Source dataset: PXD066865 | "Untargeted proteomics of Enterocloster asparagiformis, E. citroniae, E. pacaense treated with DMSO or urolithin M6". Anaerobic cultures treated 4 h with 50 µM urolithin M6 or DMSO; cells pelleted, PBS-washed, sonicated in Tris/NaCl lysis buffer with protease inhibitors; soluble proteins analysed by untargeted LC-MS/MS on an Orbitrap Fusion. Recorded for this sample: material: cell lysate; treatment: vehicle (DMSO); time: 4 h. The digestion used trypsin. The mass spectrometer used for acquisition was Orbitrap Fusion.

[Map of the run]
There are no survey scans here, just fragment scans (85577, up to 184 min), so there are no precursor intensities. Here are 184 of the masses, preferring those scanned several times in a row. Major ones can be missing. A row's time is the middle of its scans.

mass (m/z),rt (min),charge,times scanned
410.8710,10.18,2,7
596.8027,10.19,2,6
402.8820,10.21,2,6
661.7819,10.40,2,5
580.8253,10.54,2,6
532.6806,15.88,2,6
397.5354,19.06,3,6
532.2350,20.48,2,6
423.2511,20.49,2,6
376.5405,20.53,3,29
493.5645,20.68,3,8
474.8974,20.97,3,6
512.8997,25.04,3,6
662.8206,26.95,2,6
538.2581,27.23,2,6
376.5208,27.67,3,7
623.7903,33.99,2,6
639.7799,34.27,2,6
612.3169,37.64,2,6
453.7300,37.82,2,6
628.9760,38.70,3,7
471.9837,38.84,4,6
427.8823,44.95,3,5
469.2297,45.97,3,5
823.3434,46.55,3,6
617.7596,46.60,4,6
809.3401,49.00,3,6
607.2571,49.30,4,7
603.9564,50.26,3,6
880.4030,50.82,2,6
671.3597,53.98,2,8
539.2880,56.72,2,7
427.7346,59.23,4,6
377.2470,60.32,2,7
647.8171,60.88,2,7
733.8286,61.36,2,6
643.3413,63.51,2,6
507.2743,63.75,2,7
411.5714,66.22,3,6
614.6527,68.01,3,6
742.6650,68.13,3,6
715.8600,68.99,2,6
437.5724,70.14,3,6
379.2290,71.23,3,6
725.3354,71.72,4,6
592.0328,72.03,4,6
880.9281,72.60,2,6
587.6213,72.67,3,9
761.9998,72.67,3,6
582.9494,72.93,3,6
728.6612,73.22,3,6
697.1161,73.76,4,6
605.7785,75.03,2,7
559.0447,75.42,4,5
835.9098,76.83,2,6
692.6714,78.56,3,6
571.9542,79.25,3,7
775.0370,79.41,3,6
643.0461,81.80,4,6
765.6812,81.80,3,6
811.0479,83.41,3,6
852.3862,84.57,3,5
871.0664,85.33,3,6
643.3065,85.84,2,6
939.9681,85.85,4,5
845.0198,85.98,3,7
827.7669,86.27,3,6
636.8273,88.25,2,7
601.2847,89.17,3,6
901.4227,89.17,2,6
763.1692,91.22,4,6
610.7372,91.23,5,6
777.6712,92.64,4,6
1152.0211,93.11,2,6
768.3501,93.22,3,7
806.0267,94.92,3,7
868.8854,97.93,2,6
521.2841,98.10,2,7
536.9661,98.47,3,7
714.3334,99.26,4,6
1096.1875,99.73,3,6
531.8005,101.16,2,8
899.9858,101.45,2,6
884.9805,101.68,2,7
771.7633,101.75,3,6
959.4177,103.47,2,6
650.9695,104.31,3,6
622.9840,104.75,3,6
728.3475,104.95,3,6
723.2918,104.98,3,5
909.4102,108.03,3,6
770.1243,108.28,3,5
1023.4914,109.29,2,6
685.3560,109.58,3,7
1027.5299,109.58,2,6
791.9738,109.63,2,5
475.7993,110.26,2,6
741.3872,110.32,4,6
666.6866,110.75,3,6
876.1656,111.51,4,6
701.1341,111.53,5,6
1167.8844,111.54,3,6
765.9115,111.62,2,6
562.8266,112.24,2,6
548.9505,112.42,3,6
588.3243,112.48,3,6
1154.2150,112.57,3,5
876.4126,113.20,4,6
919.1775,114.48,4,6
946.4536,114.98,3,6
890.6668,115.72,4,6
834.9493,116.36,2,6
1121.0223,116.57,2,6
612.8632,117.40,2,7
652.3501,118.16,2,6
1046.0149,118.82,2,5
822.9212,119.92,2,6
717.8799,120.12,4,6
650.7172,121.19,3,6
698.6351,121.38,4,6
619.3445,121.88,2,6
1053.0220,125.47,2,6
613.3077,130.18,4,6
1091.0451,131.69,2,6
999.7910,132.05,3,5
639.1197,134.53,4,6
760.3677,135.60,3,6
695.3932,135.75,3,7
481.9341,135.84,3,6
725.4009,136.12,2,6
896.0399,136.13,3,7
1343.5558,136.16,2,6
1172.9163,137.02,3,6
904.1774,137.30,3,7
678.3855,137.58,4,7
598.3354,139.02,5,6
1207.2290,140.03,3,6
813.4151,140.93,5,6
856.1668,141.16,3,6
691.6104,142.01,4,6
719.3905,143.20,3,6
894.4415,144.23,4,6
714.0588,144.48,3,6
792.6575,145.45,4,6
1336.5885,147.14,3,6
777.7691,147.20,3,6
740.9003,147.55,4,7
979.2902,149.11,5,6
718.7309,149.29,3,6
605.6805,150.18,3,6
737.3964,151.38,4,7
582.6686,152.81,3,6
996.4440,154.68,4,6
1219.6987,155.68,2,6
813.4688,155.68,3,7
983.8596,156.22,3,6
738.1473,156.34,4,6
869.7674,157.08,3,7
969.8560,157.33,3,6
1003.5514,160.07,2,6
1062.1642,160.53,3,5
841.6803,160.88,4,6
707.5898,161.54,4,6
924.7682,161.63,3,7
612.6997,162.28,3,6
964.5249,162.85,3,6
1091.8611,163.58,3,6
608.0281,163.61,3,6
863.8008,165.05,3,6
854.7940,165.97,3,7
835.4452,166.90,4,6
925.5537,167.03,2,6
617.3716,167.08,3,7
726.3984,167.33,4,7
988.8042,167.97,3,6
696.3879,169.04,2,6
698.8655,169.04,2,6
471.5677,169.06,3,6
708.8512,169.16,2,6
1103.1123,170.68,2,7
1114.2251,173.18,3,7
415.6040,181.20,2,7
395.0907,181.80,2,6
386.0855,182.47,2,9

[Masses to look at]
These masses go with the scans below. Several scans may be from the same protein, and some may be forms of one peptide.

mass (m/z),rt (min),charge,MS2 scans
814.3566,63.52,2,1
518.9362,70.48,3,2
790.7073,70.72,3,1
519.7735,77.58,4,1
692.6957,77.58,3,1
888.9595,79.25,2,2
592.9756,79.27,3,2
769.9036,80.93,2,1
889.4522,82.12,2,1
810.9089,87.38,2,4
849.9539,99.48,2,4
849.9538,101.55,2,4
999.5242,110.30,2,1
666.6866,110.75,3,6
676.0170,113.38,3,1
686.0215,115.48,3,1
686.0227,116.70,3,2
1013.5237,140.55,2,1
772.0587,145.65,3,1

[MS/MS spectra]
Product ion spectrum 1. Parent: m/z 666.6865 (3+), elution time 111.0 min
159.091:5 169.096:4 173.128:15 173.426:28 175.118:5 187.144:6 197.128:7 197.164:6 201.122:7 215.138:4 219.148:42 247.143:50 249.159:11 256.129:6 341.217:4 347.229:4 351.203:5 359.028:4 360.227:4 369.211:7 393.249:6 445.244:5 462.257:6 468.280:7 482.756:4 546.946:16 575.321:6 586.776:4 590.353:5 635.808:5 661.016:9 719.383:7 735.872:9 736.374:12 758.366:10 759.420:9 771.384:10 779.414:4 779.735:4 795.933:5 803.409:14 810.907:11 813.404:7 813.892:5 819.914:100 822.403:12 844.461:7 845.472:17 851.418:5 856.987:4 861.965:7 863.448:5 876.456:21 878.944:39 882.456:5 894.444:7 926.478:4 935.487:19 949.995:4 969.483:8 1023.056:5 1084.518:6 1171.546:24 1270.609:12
Proposed sequence: VFIPASLVSDSYEKDLSK 99%
Protein: 4-hydroxy-3-methylbut-2-enyl diphosphate reductase (ispH, A0A3E2VFB0, Enterocloster citroniae)
Ions assigned:
169.096  int. PA
173.128  int. SL-CO
201.122  int. SL
219.148  a(2)
247.143  b(2)
256.129  int. PAS
347.229  y(3)
360.227  b(3)
369.211  int. IPAS
462.257  y(4)
468.280  int. PASLV
546.946  y(15)^3+
590.353  y(5)
635.808  y(11)^2+
661.016  prec-NH3^3+
719.383  y(6)
735.872  y(13)^2+
736.374  y(13)^2+ 13C
771.384  y(14)^2+
810.907  y(15)-H2O^2+
819.914  y(15)^2+
876.456  y(16)^2+
882.456  y(7)
926.478  b(17)^2+
949.995  y(17)^2+
969.483  y(8)
1084.518  y(9)
1171.546  y(10)
1270.609  y(11)

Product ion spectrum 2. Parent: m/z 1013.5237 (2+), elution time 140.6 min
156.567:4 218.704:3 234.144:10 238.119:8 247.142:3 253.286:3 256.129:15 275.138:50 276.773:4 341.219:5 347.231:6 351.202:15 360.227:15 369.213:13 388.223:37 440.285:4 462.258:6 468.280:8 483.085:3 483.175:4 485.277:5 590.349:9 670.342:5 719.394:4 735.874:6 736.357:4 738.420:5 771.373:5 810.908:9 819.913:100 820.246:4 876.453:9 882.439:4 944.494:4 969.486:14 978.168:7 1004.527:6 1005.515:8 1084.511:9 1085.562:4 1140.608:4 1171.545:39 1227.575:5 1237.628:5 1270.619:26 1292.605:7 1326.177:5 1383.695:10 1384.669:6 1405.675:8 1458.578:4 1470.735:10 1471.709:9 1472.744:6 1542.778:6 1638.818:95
Compared with scan 1, this peptide measures about 28.00 Da heavier. Shared peaks include that scan's y(6), y(8), y(9), y(10), y(11), y(13)^2+, y(15)^2+ and y(16)^2+. Moved by the same mass: that scan's b(2) to 275.138, b(3) to 388.223.
Proposed sequence: [Formyl]-VFIPASLVSDSYEKDLSK 85%
Protein: 4-hydroxy-3-methylbut-2-enyl diphosphate reductase (ispH, A0A3E2VFB0, Enterocloster citroniae)
Ions assigned:
234.144  y(2)
238.119  int. PAS-H2O
247.142  a(2)
256.129  int. PAS
275.138  b(2)
347.231  y(3)
360.227  a(3)
369.213  int. IPAS
388.223  b(3)
462.258  y(4)
468.280  int. PASLV
485.277  b(4)
590.349  y(5)
719.394  y(6)
735.874  y(13)^2+
738.420  b(7)-H2O
810.908  y(15)-H2O^2+
819.913  y(15)^2+
876.453  y(16)^2+
969.486  y(8)
1084.511  y(9)
1171.545  y(10)
1270.619  y(11)
1383.695  y(12)
1470.735  y(13)
1638.818  y(15)

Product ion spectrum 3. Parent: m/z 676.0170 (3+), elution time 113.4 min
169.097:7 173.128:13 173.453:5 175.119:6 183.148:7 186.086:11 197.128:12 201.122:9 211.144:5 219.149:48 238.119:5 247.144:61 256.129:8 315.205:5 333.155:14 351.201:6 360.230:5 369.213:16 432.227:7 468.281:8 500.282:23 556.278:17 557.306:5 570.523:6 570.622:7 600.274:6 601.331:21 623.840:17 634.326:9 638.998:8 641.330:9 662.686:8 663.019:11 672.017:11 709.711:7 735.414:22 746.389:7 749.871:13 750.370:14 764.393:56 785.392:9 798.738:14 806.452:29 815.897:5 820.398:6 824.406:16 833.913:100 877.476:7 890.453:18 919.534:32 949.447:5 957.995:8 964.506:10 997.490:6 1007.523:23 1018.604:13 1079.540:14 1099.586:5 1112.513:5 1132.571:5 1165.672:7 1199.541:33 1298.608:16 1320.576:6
Proposed sequence: VFIPASLVSDS[Formyl]YEKDLSK 20% or VFIPASLVSDSYEKDLS[Formyl]K 20%
Protein: 4-hydroxy-3-methylbut-2-enyl diphosphate reductase (ispH, A0A3E2VFB0, Enterocloster citroniae), if the peptide is right
Ions assigned (best match):
219.149  a(2)
238.119  int. PAS-H2O
247.144  b(2)
256.129  int. PAS
351.201  y(6)-H2O^2+
360.230  b(3)
369.213  int. IPAS
468.281  int. PASLV
556.278  y(15)^3+
600.274  y(10)^2+
749.871  y(13)^2+
750.370  y(13)^2+ 13C
785.392  y(14)^2+
833.913  y(15)^2+
890.453  y(16)^2+
997.490  y(8)
1112.513  y(9)
1199.541  y(10)
1298.608  y(11)

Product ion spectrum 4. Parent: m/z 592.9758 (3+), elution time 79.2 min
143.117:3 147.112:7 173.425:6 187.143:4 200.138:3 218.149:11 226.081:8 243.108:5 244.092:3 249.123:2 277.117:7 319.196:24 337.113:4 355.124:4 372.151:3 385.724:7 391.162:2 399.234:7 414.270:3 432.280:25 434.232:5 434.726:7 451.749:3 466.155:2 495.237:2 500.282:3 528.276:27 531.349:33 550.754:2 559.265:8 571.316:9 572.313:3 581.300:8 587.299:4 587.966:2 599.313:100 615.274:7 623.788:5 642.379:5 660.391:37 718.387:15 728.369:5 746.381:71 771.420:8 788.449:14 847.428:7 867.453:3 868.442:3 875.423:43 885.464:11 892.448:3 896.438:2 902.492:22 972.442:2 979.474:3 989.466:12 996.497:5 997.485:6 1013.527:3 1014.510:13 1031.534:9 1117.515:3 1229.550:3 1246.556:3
Proposed sequence: RLEEAFENQEVLTAK 99%
Protein: 4-hydroxy-3-methylbut-2-enyl diphosphate reductase (ispH, A0A3E2VFB0, Enterocloster citroniae)
Ions assigned:
147.112  y(1)
200.138  y(2)-H2O
218.149  y(2)
226.081  int. EN-H2O
243.108  int. NQ
244.092  int. EN
249.123  int. FE-CO
277.117  int. FE
319.196  y(3)
372.151  int. ENQ
385.724  y(7)-H2O^2+
391.162  int. FEN
399.234  b(3)
414.270  y(4)-H2O
432.280  y(4)
451.749  y(8)^2+
495.237  b(8)^2+
500.282  a(4)
528.276  b(4)
531.349  y(5)
550.754  b(9)-NH3^2+
559.265  b(9)^2+
571.316  a(5)
581.300  b(5)-H2O
587.299  prec-NH3^3+
599.313  b(5)
615.274  b(10)-NH3^2+
623.788  b(10)^2+
642.379  y(6)-H2O
660.391  y(6)
718.387  a(6)
728.369  b(6)-H2O
746.381  b(6)
771.420  y(7)-NH3
788.449  y(7)
847.428  a(7)
875.423  b(7)
885.464  y(8)-NH3
902.492  y(8)
972.442  b(8)-NH3
989.466  b(8)
1013.527  y(9)-H2O
1014.510  y(9)-NH3
1031.534  y(9)
1117.515  b(9)
1229.550  b(10)-NH3
1246.556  b(10)

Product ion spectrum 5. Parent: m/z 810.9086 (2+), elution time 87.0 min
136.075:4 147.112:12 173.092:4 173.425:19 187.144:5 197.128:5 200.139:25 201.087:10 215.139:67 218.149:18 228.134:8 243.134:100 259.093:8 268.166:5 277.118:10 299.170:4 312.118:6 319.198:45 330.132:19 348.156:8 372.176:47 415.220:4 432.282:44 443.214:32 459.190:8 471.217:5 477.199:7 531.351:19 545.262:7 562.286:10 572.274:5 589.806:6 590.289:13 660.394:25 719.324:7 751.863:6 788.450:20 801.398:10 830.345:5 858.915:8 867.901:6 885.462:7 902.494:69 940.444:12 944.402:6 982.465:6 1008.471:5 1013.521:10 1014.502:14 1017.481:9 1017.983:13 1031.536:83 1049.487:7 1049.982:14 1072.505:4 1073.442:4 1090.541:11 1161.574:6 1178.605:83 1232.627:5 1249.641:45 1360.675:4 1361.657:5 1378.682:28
Relative to scan 4, the neutral mass is about 156.10 Da lighter. The peaks in common include scan 4's y(2), y(3), y(4), y(5), y(6), y(7), y(8) and y(9). Moved by the same mass: scan 4's b(3) to 243.134 (b(2) here), b(4) to 372.176 (b(3) here), b(5) to 443.214 (b(4) here), b(7) to 719.324 (b(6) here).
Proposed sequence: LEEAFENQEVLTAK 99%
Protein: 4-hydroxy-3-methylbut-2-enyl diphosphate reductase (ispH, A0A3E2VFB0, Enterocloster citroniae)
Ions assigned:
147.112  y(1)
173.092  int. TA
200.139  y(2)-H2O
201.087  int. EA
215.139  a(2)
218.149  y(2)
243.134  b(2)
259.093  int. EE
277.118  int. FE
312.118  int. EEA-H2O
319.198  y(3)
330.132  int. EEA
348.156  int. EAF
372.176  b(3)
415.220  a(4)
432.282  y(4)
443.214  b(4)
471.217  int. NQEV
477.199  int. EEAF
531.351  y(5)
572.274  b(5)-H2O
589.806  y(10)^2+
660.394  y(6)
719.324  b(6)
788.450  y(7)
885.462  y(8)-NH3
902.494  y(8)
944.402  b(8)-NH3
1013.521  y(9)-H2O
1014.502  y(9)-NH3
1031.536  y(9)
1073.442  b(9)-NH3
1161.574  y(10)-NH3
1178.605  y(10)
1249.641  y(11)
1360.675  y(12)-H2O
1361.657  y(12)-NH3
1378.682  y(12)

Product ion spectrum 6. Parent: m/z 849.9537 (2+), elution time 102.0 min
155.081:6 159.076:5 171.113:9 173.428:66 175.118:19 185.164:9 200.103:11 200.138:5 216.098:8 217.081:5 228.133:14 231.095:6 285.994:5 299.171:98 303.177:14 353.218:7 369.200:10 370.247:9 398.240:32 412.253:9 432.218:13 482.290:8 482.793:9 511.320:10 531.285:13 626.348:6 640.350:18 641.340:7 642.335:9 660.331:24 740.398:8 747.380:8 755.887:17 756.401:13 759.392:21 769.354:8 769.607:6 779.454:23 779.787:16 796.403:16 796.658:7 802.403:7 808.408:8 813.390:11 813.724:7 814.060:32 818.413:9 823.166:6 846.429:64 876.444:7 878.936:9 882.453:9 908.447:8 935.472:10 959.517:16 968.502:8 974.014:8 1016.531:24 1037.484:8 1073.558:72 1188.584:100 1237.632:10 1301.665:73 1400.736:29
Proposed sequence: VAQVLDGGLSVEVEGAR 99%
Protein: 4-hydroxy-3-methylbut-2-enyl diphosphate reductase (ispH, A0A3E2VFB0, Enterocloster citroniae)
Ions assigned:
171.113  b(2)
175.118  y(1)
200.103  int. AQ
200.138  int. QV-CO
228.133  int. QV
299.171  b(3)
303.177  y(3)
370.247  a(4)
398.240  b(4)
412.253  int. AQVL
432.218  y(4)
511.320  b(5)
531.285  y(5)
626.348  b(6)
642.335  y(13)-H2O^2+
660.331  y(6)
740.398  b(8)
755.887  y(15)-H2O^2+
759.392  y(7)
846.429  y(8)
959.517  y(9)
1016.531  y(10)
1073.558  y(11)
1188.584  y(12)
1301.665  y(13)
1400.736  y(14)

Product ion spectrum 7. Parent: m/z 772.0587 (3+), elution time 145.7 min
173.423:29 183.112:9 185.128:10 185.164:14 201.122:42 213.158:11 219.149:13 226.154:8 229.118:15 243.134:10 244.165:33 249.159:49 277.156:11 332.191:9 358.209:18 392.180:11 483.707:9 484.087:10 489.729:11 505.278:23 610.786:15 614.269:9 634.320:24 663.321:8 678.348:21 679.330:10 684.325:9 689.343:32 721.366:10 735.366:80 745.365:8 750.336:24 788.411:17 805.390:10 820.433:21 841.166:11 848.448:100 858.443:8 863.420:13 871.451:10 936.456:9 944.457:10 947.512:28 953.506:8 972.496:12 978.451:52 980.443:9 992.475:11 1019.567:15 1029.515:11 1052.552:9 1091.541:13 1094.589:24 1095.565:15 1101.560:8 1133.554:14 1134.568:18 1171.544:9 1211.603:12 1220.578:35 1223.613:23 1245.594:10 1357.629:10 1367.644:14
Proposed sequence: DLSKYAGQDIEFVITEFNPK 99%
Protein: 4-hydroxy-3-methylbut-2-enyl diphosphate reductase (ispH, A0A3E2VFB0, Enterocloster citroniae)
Ions assigned:
185.164  int. VI-CO
201.122  a(2)
213.158  int. VI
226.154  y(2)-H2O
229.118  b(2)
243.134  int. IE
244.165  y(2)
358.209  y(3)
489.729  b(9)^2+
505.278  y(4)
610.786  b(11)^2+
634.320  y(5)
678.348  b(6)
684.325  b(12)^2+
735.366  b(7)
848.448  y(7)
863.420  b(8)
947.512  y(8)
978.451  b(9)
1091.541  b(10)
1094.589  y(9)
1220.578  b(11)
1223.613  y(10)
1367.644  b(12)

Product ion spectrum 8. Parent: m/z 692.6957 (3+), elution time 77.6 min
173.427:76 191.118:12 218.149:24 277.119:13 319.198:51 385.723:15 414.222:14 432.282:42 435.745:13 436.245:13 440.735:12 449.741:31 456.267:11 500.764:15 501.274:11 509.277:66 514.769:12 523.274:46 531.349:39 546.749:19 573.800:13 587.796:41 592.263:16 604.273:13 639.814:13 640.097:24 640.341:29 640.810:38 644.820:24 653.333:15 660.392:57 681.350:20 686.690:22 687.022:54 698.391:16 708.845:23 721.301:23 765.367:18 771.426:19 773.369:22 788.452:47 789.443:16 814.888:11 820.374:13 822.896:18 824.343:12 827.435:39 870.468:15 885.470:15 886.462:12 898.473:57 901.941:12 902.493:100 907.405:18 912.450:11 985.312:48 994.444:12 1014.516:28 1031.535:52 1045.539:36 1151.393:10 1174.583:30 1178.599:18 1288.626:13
Against scan 4, this peptide measures about 299.16 Da heavier. Recurring here: that scan's y(2), y(3), y(4), y(5), y(6), y(7), y(8) and y(9). Moved by the same mass: scan 4's b(3) to 698.391 (b(6) here), b(4) to 827.435 (b(7) here), b(5) to 898.473 (b(8) here), b(6) to 1045.539 (b(9) here), b(7) to 1174.583 (b(10) here).
Proposed sequence: GNKRLEEAFENQEVLTAK 99%
Protein: 4-hydroxy-3-methylbut-2-enyl diphosphate reductase (ispH, A0A3E2VFB0, Enterocloster citroniae)
Ions assigned:
218.149  y(2)
277.119  int. FE
319.198  y(3)
385.723  y(7)-H2O^2+
414.222  b(7)^2+
432.282  y(4)
440.735  b(8)-H2O^2+
449.741  b(8)^2+
456.267  b(4)
523.274  b(9)^2+
531.349  y(5)
587.796  b(10)^2+
644.820  b(11)^2+
660.392  y(6)
686.690  prec-H2O^3+
687.022  prec-NH3^3+
698.391  b(6)
708.845  b(12)^2+
771.426  y(7)-NH3
773.369  b(13)^2+
788.452  y(7)
822.896  b(14)^2+
827.435  b(7)
885.470  y(8)-NH3
898.473  b(8)
902.493  y(8)
1014.516  y(9)-NH3
1031.535  y(9)
1045.539  b(9)
1174.583  b(10)
1178.599  y(10)
1288.626  b(11)

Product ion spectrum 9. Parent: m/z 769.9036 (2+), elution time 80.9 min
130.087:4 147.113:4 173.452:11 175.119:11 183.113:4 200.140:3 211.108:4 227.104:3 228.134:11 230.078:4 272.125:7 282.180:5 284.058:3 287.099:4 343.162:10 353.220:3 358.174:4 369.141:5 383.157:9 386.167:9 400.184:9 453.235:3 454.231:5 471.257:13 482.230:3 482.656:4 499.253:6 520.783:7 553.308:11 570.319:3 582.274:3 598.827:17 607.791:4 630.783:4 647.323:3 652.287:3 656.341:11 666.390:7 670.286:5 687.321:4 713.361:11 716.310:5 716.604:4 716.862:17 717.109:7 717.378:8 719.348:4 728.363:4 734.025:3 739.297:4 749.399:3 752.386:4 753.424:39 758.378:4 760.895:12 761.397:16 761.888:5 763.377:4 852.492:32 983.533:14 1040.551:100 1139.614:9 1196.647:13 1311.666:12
Proposed sequence: LNDGVGMVSLSYKR 99%
Protein: 4-hydroxy-3-methylbut-2-enyl diphosphate reductase (ispH, A0A3E2VFB0, Enterocloster citroniae)
Ions assigned:
175.119  y(1)
200.140  a(2)
211.108  b(2)-NH3
228.134  b(2)
230.078  int. ND
272.125  int. DGV
287.099  int. NDG
343.162  b(3)
383.157  b(4)-NH3
386.167  int. NDGV
400.184  b(4)
471.257  a(5)
482.230  b(5)-NH3
499.253  b(5)
520.783  y(9)^2+
553.308  y(4)
570.319  y(10)^2+
598.827  y(11)^2+
656.341  y(12)^2+
666.390  y(5)
670.286  b(7)-NH3
687.321  b(7)
713.361  y(13)^2+
753.424  y(6)
760.895  prec-H2O^2+
761.397  prec-NH3^2+
852.492  y(7)
983.533  y(8)
1040.551  y(9)
1139.614  y(10)
1196.647  y(11)
1311.666  y(12)

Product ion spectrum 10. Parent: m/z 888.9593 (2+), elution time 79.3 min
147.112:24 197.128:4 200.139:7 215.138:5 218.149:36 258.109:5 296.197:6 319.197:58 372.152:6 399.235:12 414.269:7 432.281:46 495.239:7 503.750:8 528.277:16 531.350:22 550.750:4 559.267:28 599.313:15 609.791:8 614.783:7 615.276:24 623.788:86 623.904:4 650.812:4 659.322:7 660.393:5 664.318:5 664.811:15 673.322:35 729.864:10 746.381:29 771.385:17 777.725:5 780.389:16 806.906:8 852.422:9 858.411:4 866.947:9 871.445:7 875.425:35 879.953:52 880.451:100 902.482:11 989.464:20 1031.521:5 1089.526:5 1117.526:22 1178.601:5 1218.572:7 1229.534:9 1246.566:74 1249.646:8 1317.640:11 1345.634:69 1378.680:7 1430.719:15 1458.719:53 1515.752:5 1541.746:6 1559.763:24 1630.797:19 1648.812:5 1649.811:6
Same neutral mass as scan 4, at another charge and at about the same time. The peaks in common include that scan's b(10), b(10)^2+, y(1), y(2), y(3), y(4), y(5) and y(6).
Proposed sequence: RLEEAFENQEVLTAK 99%
Protein: 4-hydroxy-3-methylbut-2-enyl diphosphate reductase (ispH, A0A3E2VFB0, Enterocloster citroniae)
Ions assigned:
147.112  y(1)
197.128  int. LT-H2O
200.139  y(2)-H2O
215.138  int. LT
218.149  y(2)
258.109  int. QE
319.197  y(3)
372.152  int. ENQ
399.235  b(3)
414.269  y(4)-H2O
432.281  y(4)
495.239  b(8)^2+
528.277  b(4)
531.350  y(5)
550.750  b(9)-NH3^2+
559.267  b(9)^2+
599.313  b(5)
614.783  b(10)-H2O^2+
615.276  b(10)-NH3^2+
623.788  b(10)^2+
660.393  y(6)
664.318  b(11)-H2O^2+
664.811  b(11)-NH3^2+
673.322  b(11)^2+
729.864  b(12)^2+
746.381  b(6)
771.385  b(13)-H2O^2+
780.389  b(13)^2+
806.906  b(14)-H2O^2+
875.425  b(7)
879.953  prec-H2O^2+
880.451  prec-NH3^2+
989.464  b(8)
1089.526  a(9)
1117.526  b(9)
1178.601  y(10)
1218.572  a(10)
1229.534  b(10)-NH3
1246.566  b(10)
1249.646  y(11)
1317.640  a(11)
1345.634  b(11)
1378.680  y(12)
1430.719  a(12)
1458.719  b(12)
1541.746  b(13)-H2O
1559.763  b(13)
1630.797  b(14)

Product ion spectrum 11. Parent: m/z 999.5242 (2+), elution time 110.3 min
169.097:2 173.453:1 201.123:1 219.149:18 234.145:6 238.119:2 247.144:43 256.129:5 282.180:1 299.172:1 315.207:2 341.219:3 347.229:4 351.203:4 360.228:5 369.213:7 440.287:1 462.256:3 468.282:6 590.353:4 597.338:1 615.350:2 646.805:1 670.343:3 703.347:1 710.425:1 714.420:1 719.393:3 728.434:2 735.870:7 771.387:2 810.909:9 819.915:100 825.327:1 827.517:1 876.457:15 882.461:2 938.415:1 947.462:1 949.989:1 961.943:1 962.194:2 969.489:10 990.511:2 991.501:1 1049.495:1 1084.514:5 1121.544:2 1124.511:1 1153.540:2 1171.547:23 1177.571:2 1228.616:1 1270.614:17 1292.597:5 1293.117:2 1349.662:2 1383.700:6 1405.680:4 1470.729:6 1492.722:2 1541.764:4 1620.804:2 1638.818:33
Same neutral mass as scan 1, in a different charge state. The peaks in common include scan 1's y(9), y(10), y(11), y(13)^2+, y(14)^2+, y(15)^2+, y(16)^2+ and y(17)^2+.
Proposed sequence: VFIPASLVSDSYEKDLSK 99%
Protein: 4-hydroxy-3-methylbut-2-enyl diphosphate reductase (ispH, A0A3E2VFB0, Enterocloster citroniae)
Ions assigned:
169.097  int. PA
201.123  int. SL
219.149  a(2)
234.145  y(2)
238.119  int. PAS-H2O
247.144  b(2)
256.129  int. PAS
282.180  int. IPA
347.229  y(3)
360.228  b(3)
369.213  int. IPAS
462.256  y(4)
468.282  int. PASLV
590.353  y(5)
597.338  b(6)-H2O
615.350  b(6)
710.425  b(7)-H2O
719.393  y(6)
728.434  b(7)
735.870  y(13)^2+
771.387  y(14)^2+
810.909  y(15)-H2O^2+
819.915  y(15)^2+
876.457  y(16)^2+
882.461  y(7)
949.989  y(17)^2+
969.489  y(8)
990.511  prec-H2O^2+
1084.514  y(9)
1153.540  y(10)-H2O
1171.547  y(10)
1270.614  y(11)
1383.700  y(12)
1470.729  y(13)
1541.764  y(14)
1620.804  y(15)-H2O
1638.818  y(15)

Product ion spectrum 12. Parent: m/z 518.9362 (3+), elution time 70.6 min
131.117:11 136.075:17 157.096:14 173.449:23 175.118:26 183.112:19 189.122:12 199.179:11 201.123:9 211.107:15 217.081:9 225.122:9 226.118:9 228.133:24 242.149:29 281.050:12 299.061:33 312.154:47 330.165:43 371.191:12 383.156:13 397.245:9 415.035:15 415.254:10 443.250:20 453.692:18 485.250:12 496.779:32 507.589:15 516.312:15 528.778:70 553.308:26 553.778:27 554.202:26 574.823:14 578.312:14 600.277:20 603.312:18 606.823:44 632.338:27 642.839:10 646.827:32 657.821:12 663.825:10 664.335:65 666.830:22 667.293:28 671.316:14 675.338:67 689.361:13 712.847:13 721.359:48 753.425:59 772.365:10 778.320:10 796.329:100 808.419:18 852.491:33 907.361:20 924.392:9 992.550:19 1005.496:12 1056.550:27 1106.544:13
Compared with scan 9, the neutral mass is about 15.99 Da heavier. Shared peaks include scan 9's b(2), y(1), y(4), y(6) and y(7). Shifted by that mass, divided by the ion's charge: that scan's y(9) to 1056.550, y(9)^2+ to 528.778, y(10)^2+ to 578.312, y(11)^2+ to 606.823, y(12)^2+ to 664.335.
Proposed sequence: LNDGVGM[Oxidation]VSLSYKR 99%
Protein: 4-hydroxy-3-methylbut-2-enyl diphosphate reductase (ispH, A0A3E2VFB0, Enterocloster citroniae)
Ions assigned:
136.075  Imm-Y
175.118  y(1)
211.107  b(2)-NH3
228.133  b(2)
383.156  b(4)-NH3
496.779  y(9)-CH4SO^2+
528.778  y(9)^2+
553.308  y(4)
574.823  y(11)-CH4SO^2+
578.312  y(10)^2+
606.823  y(11)^2+
632.338  y(12)-CH4SO^2+
664.335  y(12)^2+
689.361  y(13)-CH4SO^2+
712.847  y(13)-NH3^2+
721.359  y(13)^2+
753.425  y(6)
852.491  y(7)
992.550  y(9)-CH4SO
1056.550  y(9)

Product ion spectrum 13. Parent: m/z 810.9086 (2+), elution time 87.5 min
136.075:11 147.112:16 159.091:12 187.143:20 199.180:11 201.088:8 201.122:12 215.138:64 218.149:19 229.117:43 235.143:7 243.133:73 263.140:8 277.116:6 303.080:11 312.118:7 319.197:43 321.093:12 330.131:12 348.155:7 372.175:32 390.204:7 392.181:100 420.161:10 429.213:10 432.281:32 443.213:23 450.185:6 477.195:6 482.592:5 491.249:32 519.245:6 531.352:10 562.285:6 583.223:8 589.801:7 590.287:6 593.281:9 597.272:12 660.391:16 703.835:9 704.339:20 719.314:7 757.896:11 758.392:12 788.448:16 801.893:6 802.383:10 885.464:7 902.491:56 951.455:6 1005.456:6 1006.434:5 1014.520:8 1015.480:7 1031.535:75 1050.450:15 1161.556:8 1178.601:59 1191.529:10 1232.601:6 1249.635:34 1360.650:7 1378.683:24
The same precursor as scan 5 and at about the same time. Shared peaks include scan 5's y(6), y(7), y(8), y(9), y(10), y(10)^2+, y(11) and y(12).
Proposed sequence: LEEAFENQEVLTAK 99%
Protein: 4-hydroxy-3-methylbut-2-enyl diphosphate reductase (ispH, A0A3E2VFB0, Enterocloster citroniae)
Ions assigned:
147.112  y(1)
201.088  int. EA
201.122  y(2)-NH3
215.138  a(2)
218.149  y(2)
229.117  int. EV
243.133  b(2)
277.116  int. FE
312.118  int. EEA-H2O
319.197  y(3)
330.131  int. EEA
348.155  int. EAF
372.175  b(3)
432.281  y(4)
443.213  b(4)
477.195  int. EEAF
531.352  y(5)
589.801  y(10)^2+
660.391  y(6)
788.448  y(7)
885.464  y(8)-NH3
902.491  y(8)
1031.535  y(9)
1178.601  y(10)
1232.601  y(11)-NH3
1249.635  y(11)
1378.683  y(12)

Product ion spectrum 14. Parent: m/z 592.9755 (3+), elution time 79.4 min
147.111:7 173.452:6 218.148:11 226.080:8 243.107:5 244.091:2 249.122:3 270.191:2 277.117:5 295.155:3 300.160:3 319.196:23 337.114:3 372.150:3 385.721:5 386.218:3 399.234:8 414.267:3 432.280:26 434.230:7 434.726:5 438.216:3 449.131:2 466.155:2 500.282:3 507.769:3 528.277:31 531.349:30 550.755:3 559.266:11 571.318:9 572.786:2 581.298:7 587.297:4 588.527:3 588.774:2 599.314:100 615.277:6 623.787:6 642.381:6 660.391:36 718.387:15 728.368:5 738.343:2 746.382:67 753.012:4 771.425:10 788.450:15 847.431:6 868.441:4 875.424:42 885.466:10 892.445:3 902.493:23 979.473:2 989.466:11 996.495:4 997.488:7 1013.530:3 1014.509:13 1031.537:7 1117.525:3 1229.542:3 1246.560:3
The same neutral mass as scan 10, in a different charge state and at about the same time. Recurring here: scan 10's b(10), b(10)^2+, y(1), y(2), y(3), y(4), y(5) and y(6).
Proposed sequence: RLEEAFENQEVLTAK 99%
Protein: 4-hydroxy-3-methylbut-2-enyl diphosphate reductase (ispH, A0A3E2VFB0, Enterocloster citroniae)
Ions assigned:
147.111  y(1)
218.148  y(2)
226.080  int. EN-H2O
243.107  int. NQ
244.091  int. EN
249.122  int. FE-CO
270.191  b(2)
277.117  int. FE
300.160  b(5)^2+
319.196  y(3)
372.150  int. ENQ
385.721  y(7)-H2O^2+
386.218  y(7)-NH3^2+
399.234  b(3)
414.267  y(4)-H2O
432.280  y(4)
438.216  b(7)^2+
500.282  a(4)
528.277  b(4)
531.349  y(5)
550.755  b(9)-NH3^2+
559.266  b(9)^2+
571.318  a(5)
581.298  b(5)-H2O
587.297  prec-NH3^3+
599.314  b(5)
615.277  b(10)-NH3^2+
623.787  b(10)^2+
642.381  y(6)-H2O
660.391  y(6)
718.387  a(6)
728.368  b(6)-H2O
746.382  b(6)
771.425  y(7)-NH3
788.450  y(7)
847.431  a(7)
875.424  b(7)
885.466  y(8)-NH3
902.493  y(8)
989.466  b(8)
1013.530  y(9)-H2O
1014.509  y(9)-NH3
1031.537  y(9)
1117.525  b(9)
1229.542  b(10)-NH3
1246.560  b(10)

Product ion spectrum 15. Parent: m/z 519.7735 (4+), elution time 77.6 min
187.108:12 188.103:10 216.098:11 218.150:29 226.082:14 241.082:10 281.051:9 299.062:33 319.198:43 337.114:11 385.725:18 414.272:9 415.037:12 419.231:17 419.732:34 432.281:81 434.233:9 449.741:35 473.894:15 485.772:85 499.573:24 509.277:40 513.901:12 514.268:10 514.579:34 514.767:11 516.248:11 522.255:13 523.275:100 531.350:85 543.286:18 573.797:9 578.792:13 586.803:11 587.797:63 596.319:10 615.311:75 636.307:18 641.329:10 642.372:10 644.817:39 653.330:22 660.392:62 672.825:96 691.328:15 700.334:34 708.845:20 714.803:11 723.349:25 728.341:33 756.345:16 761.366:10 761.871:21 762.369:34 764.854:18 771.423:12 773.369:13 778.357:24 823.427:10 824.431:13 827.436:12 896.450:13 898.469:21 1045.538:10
The same neutral mass as scan 8, in a different charge state and at about the same time. Recurring here: that scan's b(11)^2+, b(12)^2+, b(13)^2+, y(2), y(3), y(4), y(5) and y(6).
Proposed sequence: GNKRLEEAFENQEVLTAK 99%
Protein: 4-hydroxy-3-methylbut-2-enyl diphosphate reductase (ispH, A0A3E2VFB0, Enterocloster citroniae)
Ions assigned:
218.150  y(2)
319.198  y(3)
385.725  y(7)-H2O^2+
414.272  y(4)-H2O
432.281  y(4)
449.741  b(8)^2+
514.268  b(9)-H2O^2+
514.767  b(9)-H2O^2+ 13C
523.275  b(9)^2+
531.350  y(5)
578.792  b(10)-H2O^2+
587.797  b(10)^2+
636.307  b(11)-NH3^2+
644.817  b(11)^2+
660.392  y(6)
700.334  b(12)-NH3^2+
708.845  b(12)^2+
764.854  b(13)-NH3^2+
771.423  y(7)-NH3
773.369  b(13)^2+
827.436  b(7)
898.469  b(8)
1045.538  b(9)

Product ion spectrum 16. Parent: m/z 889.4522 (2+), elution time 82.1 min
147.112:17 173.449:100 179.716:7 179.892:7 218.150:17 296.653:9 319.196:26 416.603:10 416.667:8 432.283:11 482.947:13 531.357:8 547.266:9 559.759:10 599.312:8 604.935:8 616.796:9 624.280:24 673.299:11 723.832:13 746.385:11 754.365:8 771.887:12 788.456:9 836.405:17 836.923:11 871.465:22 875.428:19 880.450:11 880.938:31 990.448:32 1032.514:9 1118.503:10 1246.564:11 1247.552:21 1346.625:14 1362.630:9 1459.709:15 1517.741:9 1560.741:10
Relative to scan 4, the neutral mass is about 0.98 Da heavier. Recurring here: that scan's b(6), b(7), y(1), y(2), y(3), y(4), y(5) and y(7). Shifted by that mass, divided by the ion's charge: that scan's b(8) to 990.448, b(9) to 1118.503, b(9)^2+ to 559.759, b(10) to 1247.552, b(10)^2+ to 624.280.
Proposed sequence: RLEEAFEN[Deamidated]QEVLTAK 99%
Protein: 4-hydroxy-3-methylbut-2-enyl diphosphate reductase (ispH, A0A3E2VFB0, Enterocloster citroniae)
Ions assigned:
147.112  y(1)
218.150  y(2)
319.196  y(3)
432.283  y(4)
531.357  y(5)
559.759  b(9)^2+
599.312  b(5)
624.280  b(10)^2+
746.385  b(6)
771.887  b(13)-H2O^2+
788.456  y(7)
875.428  b(7)
880.450  prec-H2O^2+
880.938  prec-NH3^2+
990.448  b(8)
1032.514  y(9)
1118.503  b(9)
1247.552  b(10)
1346.625  b(11)
1362.630  y(12)-NH3
1459.709  b(12)
1560.741  b(13)

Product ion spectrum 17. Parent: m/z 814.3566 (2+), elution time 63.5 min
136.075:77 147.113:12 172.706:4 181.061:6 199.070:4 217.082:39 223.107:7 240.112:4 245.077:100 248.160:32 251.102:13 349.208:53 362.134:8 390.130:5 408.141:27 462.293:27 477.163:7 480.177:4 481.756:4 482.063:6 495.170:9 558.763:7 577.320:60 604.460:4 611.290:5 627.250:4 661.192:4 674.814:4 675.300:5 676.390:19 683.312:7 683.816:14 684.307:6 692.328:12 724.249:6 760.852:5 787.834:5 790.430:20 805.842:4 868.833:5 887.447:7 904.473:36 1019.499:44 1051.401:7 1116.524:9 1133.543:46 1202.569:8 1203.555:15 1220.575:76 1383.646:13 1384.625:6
Proposed sequence: DEYSNDNNVDLTTK 99%
Protein: 4-hydroxy-3-methylbut-2-enyl diphosphate reductase (ispH, A0A3E2VFB0, Enterocloster citroniae)
Ions assigned:
136.075  Imm-Y
147.113  y(1)
217.082  a(2)
223.107  int. YS-CO
245.077  b(2)
248.160  y(2)
251.102  int. YS
349.208  y(3)
390.130  b(3)-H2O
408.141  b(3)
462.293  y(4)
477.163  b(4)-H2O
495.170  b(4)
558.763  y(10)-NH3^2+
577.320  y(5)
676.390  y(6)
683.312  y(12)-H2O^2+
683.816  y(12)-NH3^2+
692.328  y(12)^2+
724.249  b(6)
790.430  y(7)
805.842  prec-NH3^2+
887.447  y(8)-NH3
904.473  y(8)
1019.499  y(9)
1051.401  b(9)
1116.524  y(10)-NH3
1133.543  y(10)
1202.569  y(11)-H2O
1203.555  y(11)-NH3
1220.575  y(11)
1383.646  y(12)

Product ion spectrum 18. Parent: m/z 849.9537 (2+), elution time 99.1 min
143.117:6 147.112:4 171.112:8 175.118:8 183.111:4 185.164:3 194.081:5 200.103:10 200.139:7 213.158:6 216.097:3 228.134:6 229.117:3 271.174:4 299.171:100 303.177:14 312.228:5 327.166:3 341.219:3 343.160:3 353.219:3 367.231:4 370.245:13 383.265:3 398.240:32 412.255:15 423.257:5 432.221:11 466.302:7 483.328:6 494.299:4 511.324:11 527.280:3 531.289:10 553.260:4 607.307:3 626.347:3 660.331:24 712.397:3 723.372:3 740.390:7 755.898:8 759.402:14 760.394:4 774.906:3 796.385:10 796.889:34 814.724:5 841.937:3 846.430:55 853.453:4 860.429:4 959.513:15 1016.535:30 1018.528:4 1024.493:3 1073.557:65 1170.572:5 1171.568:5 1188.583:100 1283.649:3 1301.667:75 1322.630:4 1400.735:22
Same precursor as scan 6, but 3 min earlier. Recurring here: scan 6's y(7), y(8), y(9), y(10), y(11), y(12), y(13) and y(14).
Proposed sequence: VAQVLDGGLSVEVEGAR 99%
Protein: 4-hydroxy-3-methylbut-2-enyl diphosphate reductase (ispH, A0A3E2VFB0, Enterocloster citroniae)
Ions assigned:
143.117  a(2)
171.112  b(2)
175.118  y(1)
185.164  int. VL-CO
200.103  int. AQ
200.139  int. QV-CO
213.158  int. VL
228.134  int. QV
229.117  int. LD
271.174  a(3)
299.171  b(3)
303.177  y(3)
341.219  int. QVL
343.160  int. LDGG
370.245  a(4)
398.240  b(4)
412.255  int. AQVL
432.221  y(4)
483.328  a(5)
494.299  b(5)-NH3
511.324  b(5)
531.289  y(5)
626.347  b(6)
660.331  y(6)
712.397  a(8)
723.372  b(8)-NH3
740.390  b(8)
755.898  y(15)-H2O^2+
759.402  y(7)
846.430  y(8)
959.513  y(9)
1016.535  y(10)
1073.557  y(11)
1170.572  y(12)-H2O
1171.568  y(12)-NH3
1188.583  y(12)
1283.649  y(13)-H2O
1301.667  y(13)
1400.735  y(14)

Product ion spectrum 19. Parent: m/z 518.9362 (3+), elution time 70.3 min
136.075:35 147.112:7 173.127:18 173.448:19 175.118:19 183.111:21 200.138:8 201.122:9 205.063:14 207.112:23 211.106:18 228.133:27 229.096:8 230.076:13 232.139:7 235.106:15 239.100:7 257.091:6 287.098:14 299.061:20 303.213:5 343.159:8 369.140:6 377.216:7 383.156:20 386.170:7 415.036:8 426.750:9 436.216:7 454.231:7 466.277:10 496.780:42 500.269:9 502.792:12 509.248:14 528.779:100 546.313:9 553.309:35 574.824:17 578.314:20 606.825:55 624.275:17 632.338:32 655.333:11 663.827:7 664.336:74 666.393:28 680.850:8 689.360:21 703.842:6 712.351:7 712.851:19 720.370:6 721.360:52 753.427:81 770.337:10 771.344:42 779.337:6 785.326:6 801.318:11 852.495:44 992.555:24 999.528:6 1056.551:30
Same precursor as scan 12 and at about the same time. Recurring here: that scan's y(6), y(7), y(9), y(9)^2+, y(10)^2+, y(11)^2+, y(12)^2+ and y(13)^2+.
Proposed sequence: LNDGVGM[Oxidation]VSLSYKR 99%
Protein: 4-hydroxy-3-methylbut-2-enyl diphosphate reductase (ispH, A0A3E2VFB0, Enterocloster citroniae)
Ions assigned:
136.075  Imm-Y
173.127  int. SL-CO
175.118  y(1)
183.111  int. SL-H2O
200.138  a(2)
201.122  int. SL
205.063  int. GM[Oxidation]
211.106  b(2)-NH3
228.133  b(2)
230.076  int. ND
287.098  int. NDG
303.213  y(2)
343.159  b(3)
377.216  y(6)^2+
383.156  b(4)-NH3
386.170  int. NDGV
426.750  y(7)^2+
466.277  y(3)
496.780  y(9)-CH4SO^2+
500.269  y(8)^2+
528.779  y(9)^2+
546.313  y(10)-CH4SO^2+
553.309  y(4)
574.824  y(11)-CH4SO^2+
578.314  y(10)^2+
606.825  y(11)^2+
632.338  y(12)-CH4SO^2+
655.333  y(12)-H2O^2+
664.336  y(12)^2+
666.393  y(5)
689.360  y(13)-CH4SO^2+
712.351  y(13)-H2O^2+
712.851  y(13)-NH3^2+
721.360  y(13)^2+
753.427  y(6)
852.495  y(7)
992.555  y(9)-CH4SO
999.528  y(8)
1056.551  y(9)

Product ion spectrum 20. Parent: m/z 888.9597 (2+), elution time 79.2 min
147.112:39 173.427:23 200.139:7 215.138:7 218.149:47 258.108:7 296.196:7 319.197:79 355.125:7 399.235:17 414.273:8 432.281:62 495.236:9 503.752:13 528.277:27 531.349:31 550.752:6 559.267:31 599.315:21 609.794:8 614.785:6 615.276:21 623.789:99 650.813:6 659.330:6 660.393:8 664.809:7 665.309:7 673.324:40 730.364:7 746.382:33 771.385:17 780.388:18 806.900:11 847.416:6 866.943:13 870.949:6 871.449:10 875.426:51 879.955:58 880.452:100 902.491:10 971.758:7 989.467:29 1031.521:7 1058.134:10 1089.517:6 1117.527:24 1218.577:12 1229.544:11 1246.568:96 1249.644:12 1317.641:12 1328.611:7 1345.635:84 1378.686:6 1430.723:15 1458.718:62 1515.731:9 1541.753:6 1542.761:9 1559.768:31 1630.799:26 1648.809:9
Same neutral mass as scan 14, in a different charge state and at about the same time. The peaks in common include that scan's b(10)^2+, y(1), y(2), y(3), y(4), y(5), y(6) and y(8).
Proposed sequence: RLEEAFENQEVLTAK 99%
Protein: 4-hydroxy-3-methylbut-2-enyl diphosphate reductase (ispH, A0A3E2VFB0, Enterocloster citroniae)
Ions assigned:
147.112  y(1)
200.139  y(2)-H2O
215.138  int. LT
218.149  y(2)
258.108  int. QE
319.197  y(3)
399.235  b(3)
414.273  y(4)-H2O
432.281  y(4)
495.236  b(8)^2+
528.277  b(4)
531.349  y(5)
550.752  b(9)-NH3^2+
559.267  b(9)^2+
599.315  b(5)
614.785  b(10)-H2O^2+
615.276  b(10)-NH3^2+
623.789  b(10)^2+
660.393  y(6)
664.809  b(11)-NH3^2+
665.309  b(11)-NH3^2+ 13C
673.324  b(11)^2+
746.382  b(6)
771.385  b(13)-H2O^2+
780.388  b(13)^2+
806.900  b(14)-H2O^2+
875.426  b(7)
879.955  prec-H2O^2+
880.452  prec-NH3^2+
902.491  y(8)
989.467  b(8)
1117.527  b(9)
1218.577  a(10)
1229.544  b(10)-NH3
1246.568  b(10)
1249.644  y(11)
1317.641  a(11)
1328.611  b(11)-NH3
1345.635  b(11)
1378.686  y(12)
1430.723  a(12)
1458.718  b(12)
1541.753  b(13)-H2O
1542.761  b(13)-H2O 13C
1559.768  b(13)
1630.799  b(14)

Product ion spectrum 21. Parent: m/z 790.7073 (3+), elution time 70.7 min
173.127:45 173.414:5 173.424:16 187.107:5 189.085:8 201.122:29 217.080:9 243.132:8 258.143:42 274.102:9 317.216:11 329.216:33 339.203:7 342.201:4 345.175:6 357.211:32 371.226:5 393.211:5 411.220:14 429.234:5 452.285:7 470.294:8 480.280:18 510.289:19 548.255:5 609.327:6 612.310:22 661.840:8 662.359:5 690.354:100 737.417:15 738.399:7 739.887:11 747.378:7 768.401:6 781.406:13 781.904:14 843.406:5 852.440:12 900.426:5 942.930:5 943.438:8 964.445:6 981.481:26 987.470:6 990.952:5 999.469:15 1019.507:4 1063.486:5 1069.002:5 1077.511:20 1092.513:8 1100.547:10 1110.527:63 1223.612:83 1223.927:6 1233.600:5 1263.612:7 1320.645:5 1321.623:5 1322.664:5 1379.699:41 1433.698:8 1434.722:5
Proposed sequence: SEGVITRDEYSNDNNVDLTTK 90%
Protein: 4-hydroxy-3-methylbut-2-enyl diphosphate reductase (ispH, A0A3E2VFB0, Enterocloster citroniae)
Ions assigned:
189.085  a(2)
217.080  b(2)
274.102  b(3)
942.930  y(16)^2+
943.438  y(16)^2+ 13C
987.470  b(9)
990.952  y(17)-NH3^2+
999.469  y(17)^2+
1019.507  y(9)
1069.002  y(19)-NH3^2+
1077.511  y(19)^2+
Likely interfering peptide: TVGVIEEDKEYGIK, 2+, precursor 790.41. Ions: b(2) 201.122, b(3) 258.143, y(3) 317.216, b(4) 357.211, b(5) 470.294, y(4) 480.280, y(6) 737.417, b(8) 843.406, y(7) 852.440, y(8) 981.481, b(10) 1100.547, y(9) 1110.527, y(10) 1223.612, b(11) 1263.612, y(12) 1379.699

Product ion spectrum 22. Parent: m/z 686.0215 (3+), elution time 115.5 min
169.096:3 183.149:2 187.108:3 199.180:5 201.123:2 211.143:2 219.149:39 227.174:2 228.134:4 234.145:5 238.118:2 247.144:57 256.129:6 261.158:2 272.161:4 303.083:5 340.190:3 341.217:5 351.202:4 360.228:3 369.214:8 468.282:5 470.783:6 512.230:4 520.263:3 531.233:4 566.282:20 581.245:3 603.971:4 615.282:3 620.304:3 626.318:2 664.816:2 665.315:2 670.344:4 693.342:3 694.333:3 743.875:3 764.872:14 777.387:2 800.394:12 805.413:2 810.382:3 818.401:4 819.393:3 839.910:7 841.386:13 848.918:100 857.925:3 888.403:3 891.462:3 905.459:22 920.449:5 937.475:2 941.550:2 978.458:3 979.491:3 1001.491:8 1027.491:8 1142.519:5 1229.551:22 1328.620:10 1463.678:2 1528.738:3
Proposed sequence: VFIPASLVSDSYEK[Carboxymethyl]DLSK 40% or VFIPASLVSDSYEKDLSK[Carboxymethyl] 10%
Protein: 4-hydroxy-3-methylbut-2-enyl diphosphate reductase (ispH, A0A3E2VFB0, Enterocloster citroniae), if the peptide is right
Ions assigned (best match):
169.096  int. PA
183.149  int. IP-CO
187.108  int. VS
201.123  int. SL
211.143  int. IP
219.149  a(2)
234.145  y(2)
238.118  int. PAS-H2O
247.144  b(2)
256.129  int. PAS
261.158  int. FI
272.161  int. ASL
360.228  b(3)
369.214  int. IPAS
468.282  int. PASLV
566.282  y(15)^3+
603.971  y(16)^3+
615.282  y(10)^2+
664.816  y(11)^2+
665.315  y(11)^2+ 13C
764.872  y(13)^2+
800.394  y(14)^2+
839.910  y(15)-H2O^2+
848.918  y(15)^2+
905.459  y(16)^2+
1027.491  y(8)
1142.519  y(9)
1229.551  y(10)
1328.620  y(11)
1528.738  y(13)

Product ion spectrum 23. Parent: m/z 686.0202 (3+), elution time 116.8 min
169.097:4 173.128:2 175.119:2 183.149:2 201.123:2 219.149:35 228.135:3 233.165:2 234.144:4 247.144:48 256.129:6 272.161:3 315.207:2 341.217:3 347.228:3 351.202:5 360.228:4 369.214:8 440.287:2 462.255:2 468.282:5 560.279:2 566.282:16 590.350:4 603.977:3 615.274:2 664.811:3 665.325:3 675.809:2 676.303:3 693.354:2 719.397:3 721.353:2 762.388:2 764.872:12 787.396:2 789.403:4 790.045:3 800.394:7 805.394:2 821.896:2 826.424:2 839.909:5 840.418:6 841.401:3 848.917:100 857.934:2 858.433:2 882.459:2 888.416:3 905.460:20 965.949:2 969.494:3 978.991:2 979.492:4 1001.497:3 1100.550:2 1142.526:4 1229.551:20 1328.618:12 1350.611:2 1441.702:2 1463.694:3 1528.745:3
Proposed sequence: no peptide assigned

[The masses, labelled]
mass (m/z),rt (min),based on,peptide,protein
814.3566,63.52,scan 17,DEYSNDNNVDLTTK,ispH
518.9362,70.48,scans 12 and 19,LNDGVGM[Oxidation]VSLSYKR,ispH
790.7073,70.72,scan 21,SEGVITRDEYSNDNNVDLTTK,ispH
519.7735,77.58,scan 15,GNKRLEEAFENQEVLTAK,ispH
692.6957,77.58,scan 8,GNKRLEEAFENQEVLTAK,ispH
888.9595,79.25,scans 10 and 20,RLEEAFENQEVLTAK,ispH
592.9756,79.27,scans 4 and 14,RLEEAFENQEVLTAK,ispH
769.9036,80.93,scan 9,LNDGVGMVSLSYKR,ispH
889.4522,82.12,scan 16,RLEEAFEN[Deamidated]QEVLTAK,ispH
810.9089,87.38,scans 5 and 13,LEEAFENQEVLTAK,ispH
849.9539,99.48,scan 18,VAQVLDGGLSVEVEGAR,ispH
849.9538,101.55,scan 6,VAQVLDGGLSVEVEGAR,ispH
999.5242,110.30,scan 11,VFIPASLVSDSYEKDLSK,ispH
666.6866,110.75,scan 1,VFIPASLVSDSYEKDLSK,ispH
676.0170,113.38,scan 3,VFIPASLVSDS[Formyl]YEKDLSK (only a guess),"ispH, if the peptide is right"
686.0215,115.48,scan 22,VFIPASLVSDSYEK[Carboxymethyl]DLSK (only a guess),"ispH, if the peptide is right"
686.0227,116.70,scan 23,unknown,-
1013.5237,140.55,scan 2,[Formyl]-VFIPASLVSDSYEKDLSK,ispH
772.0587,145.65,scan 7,DLSKYAGQDIEFVITEFNPK,ispH

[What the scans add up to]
- Scans 1, 2, 4, 5, 6, 7, 8, 9, 10, 11, 12, 13, 14, 15, 16, 17, 18, 19, 20 and 21: 9 peptides of 4-hydroxy-3-methylbut-2-enyl diphosphate reductase (ispH, A0A3E2VFB0, Enterocloster citroniae). These scans cover residues 334-354, 368-381 and 387-455 of its 663 residues. Scans 3 and 22 may belong here too.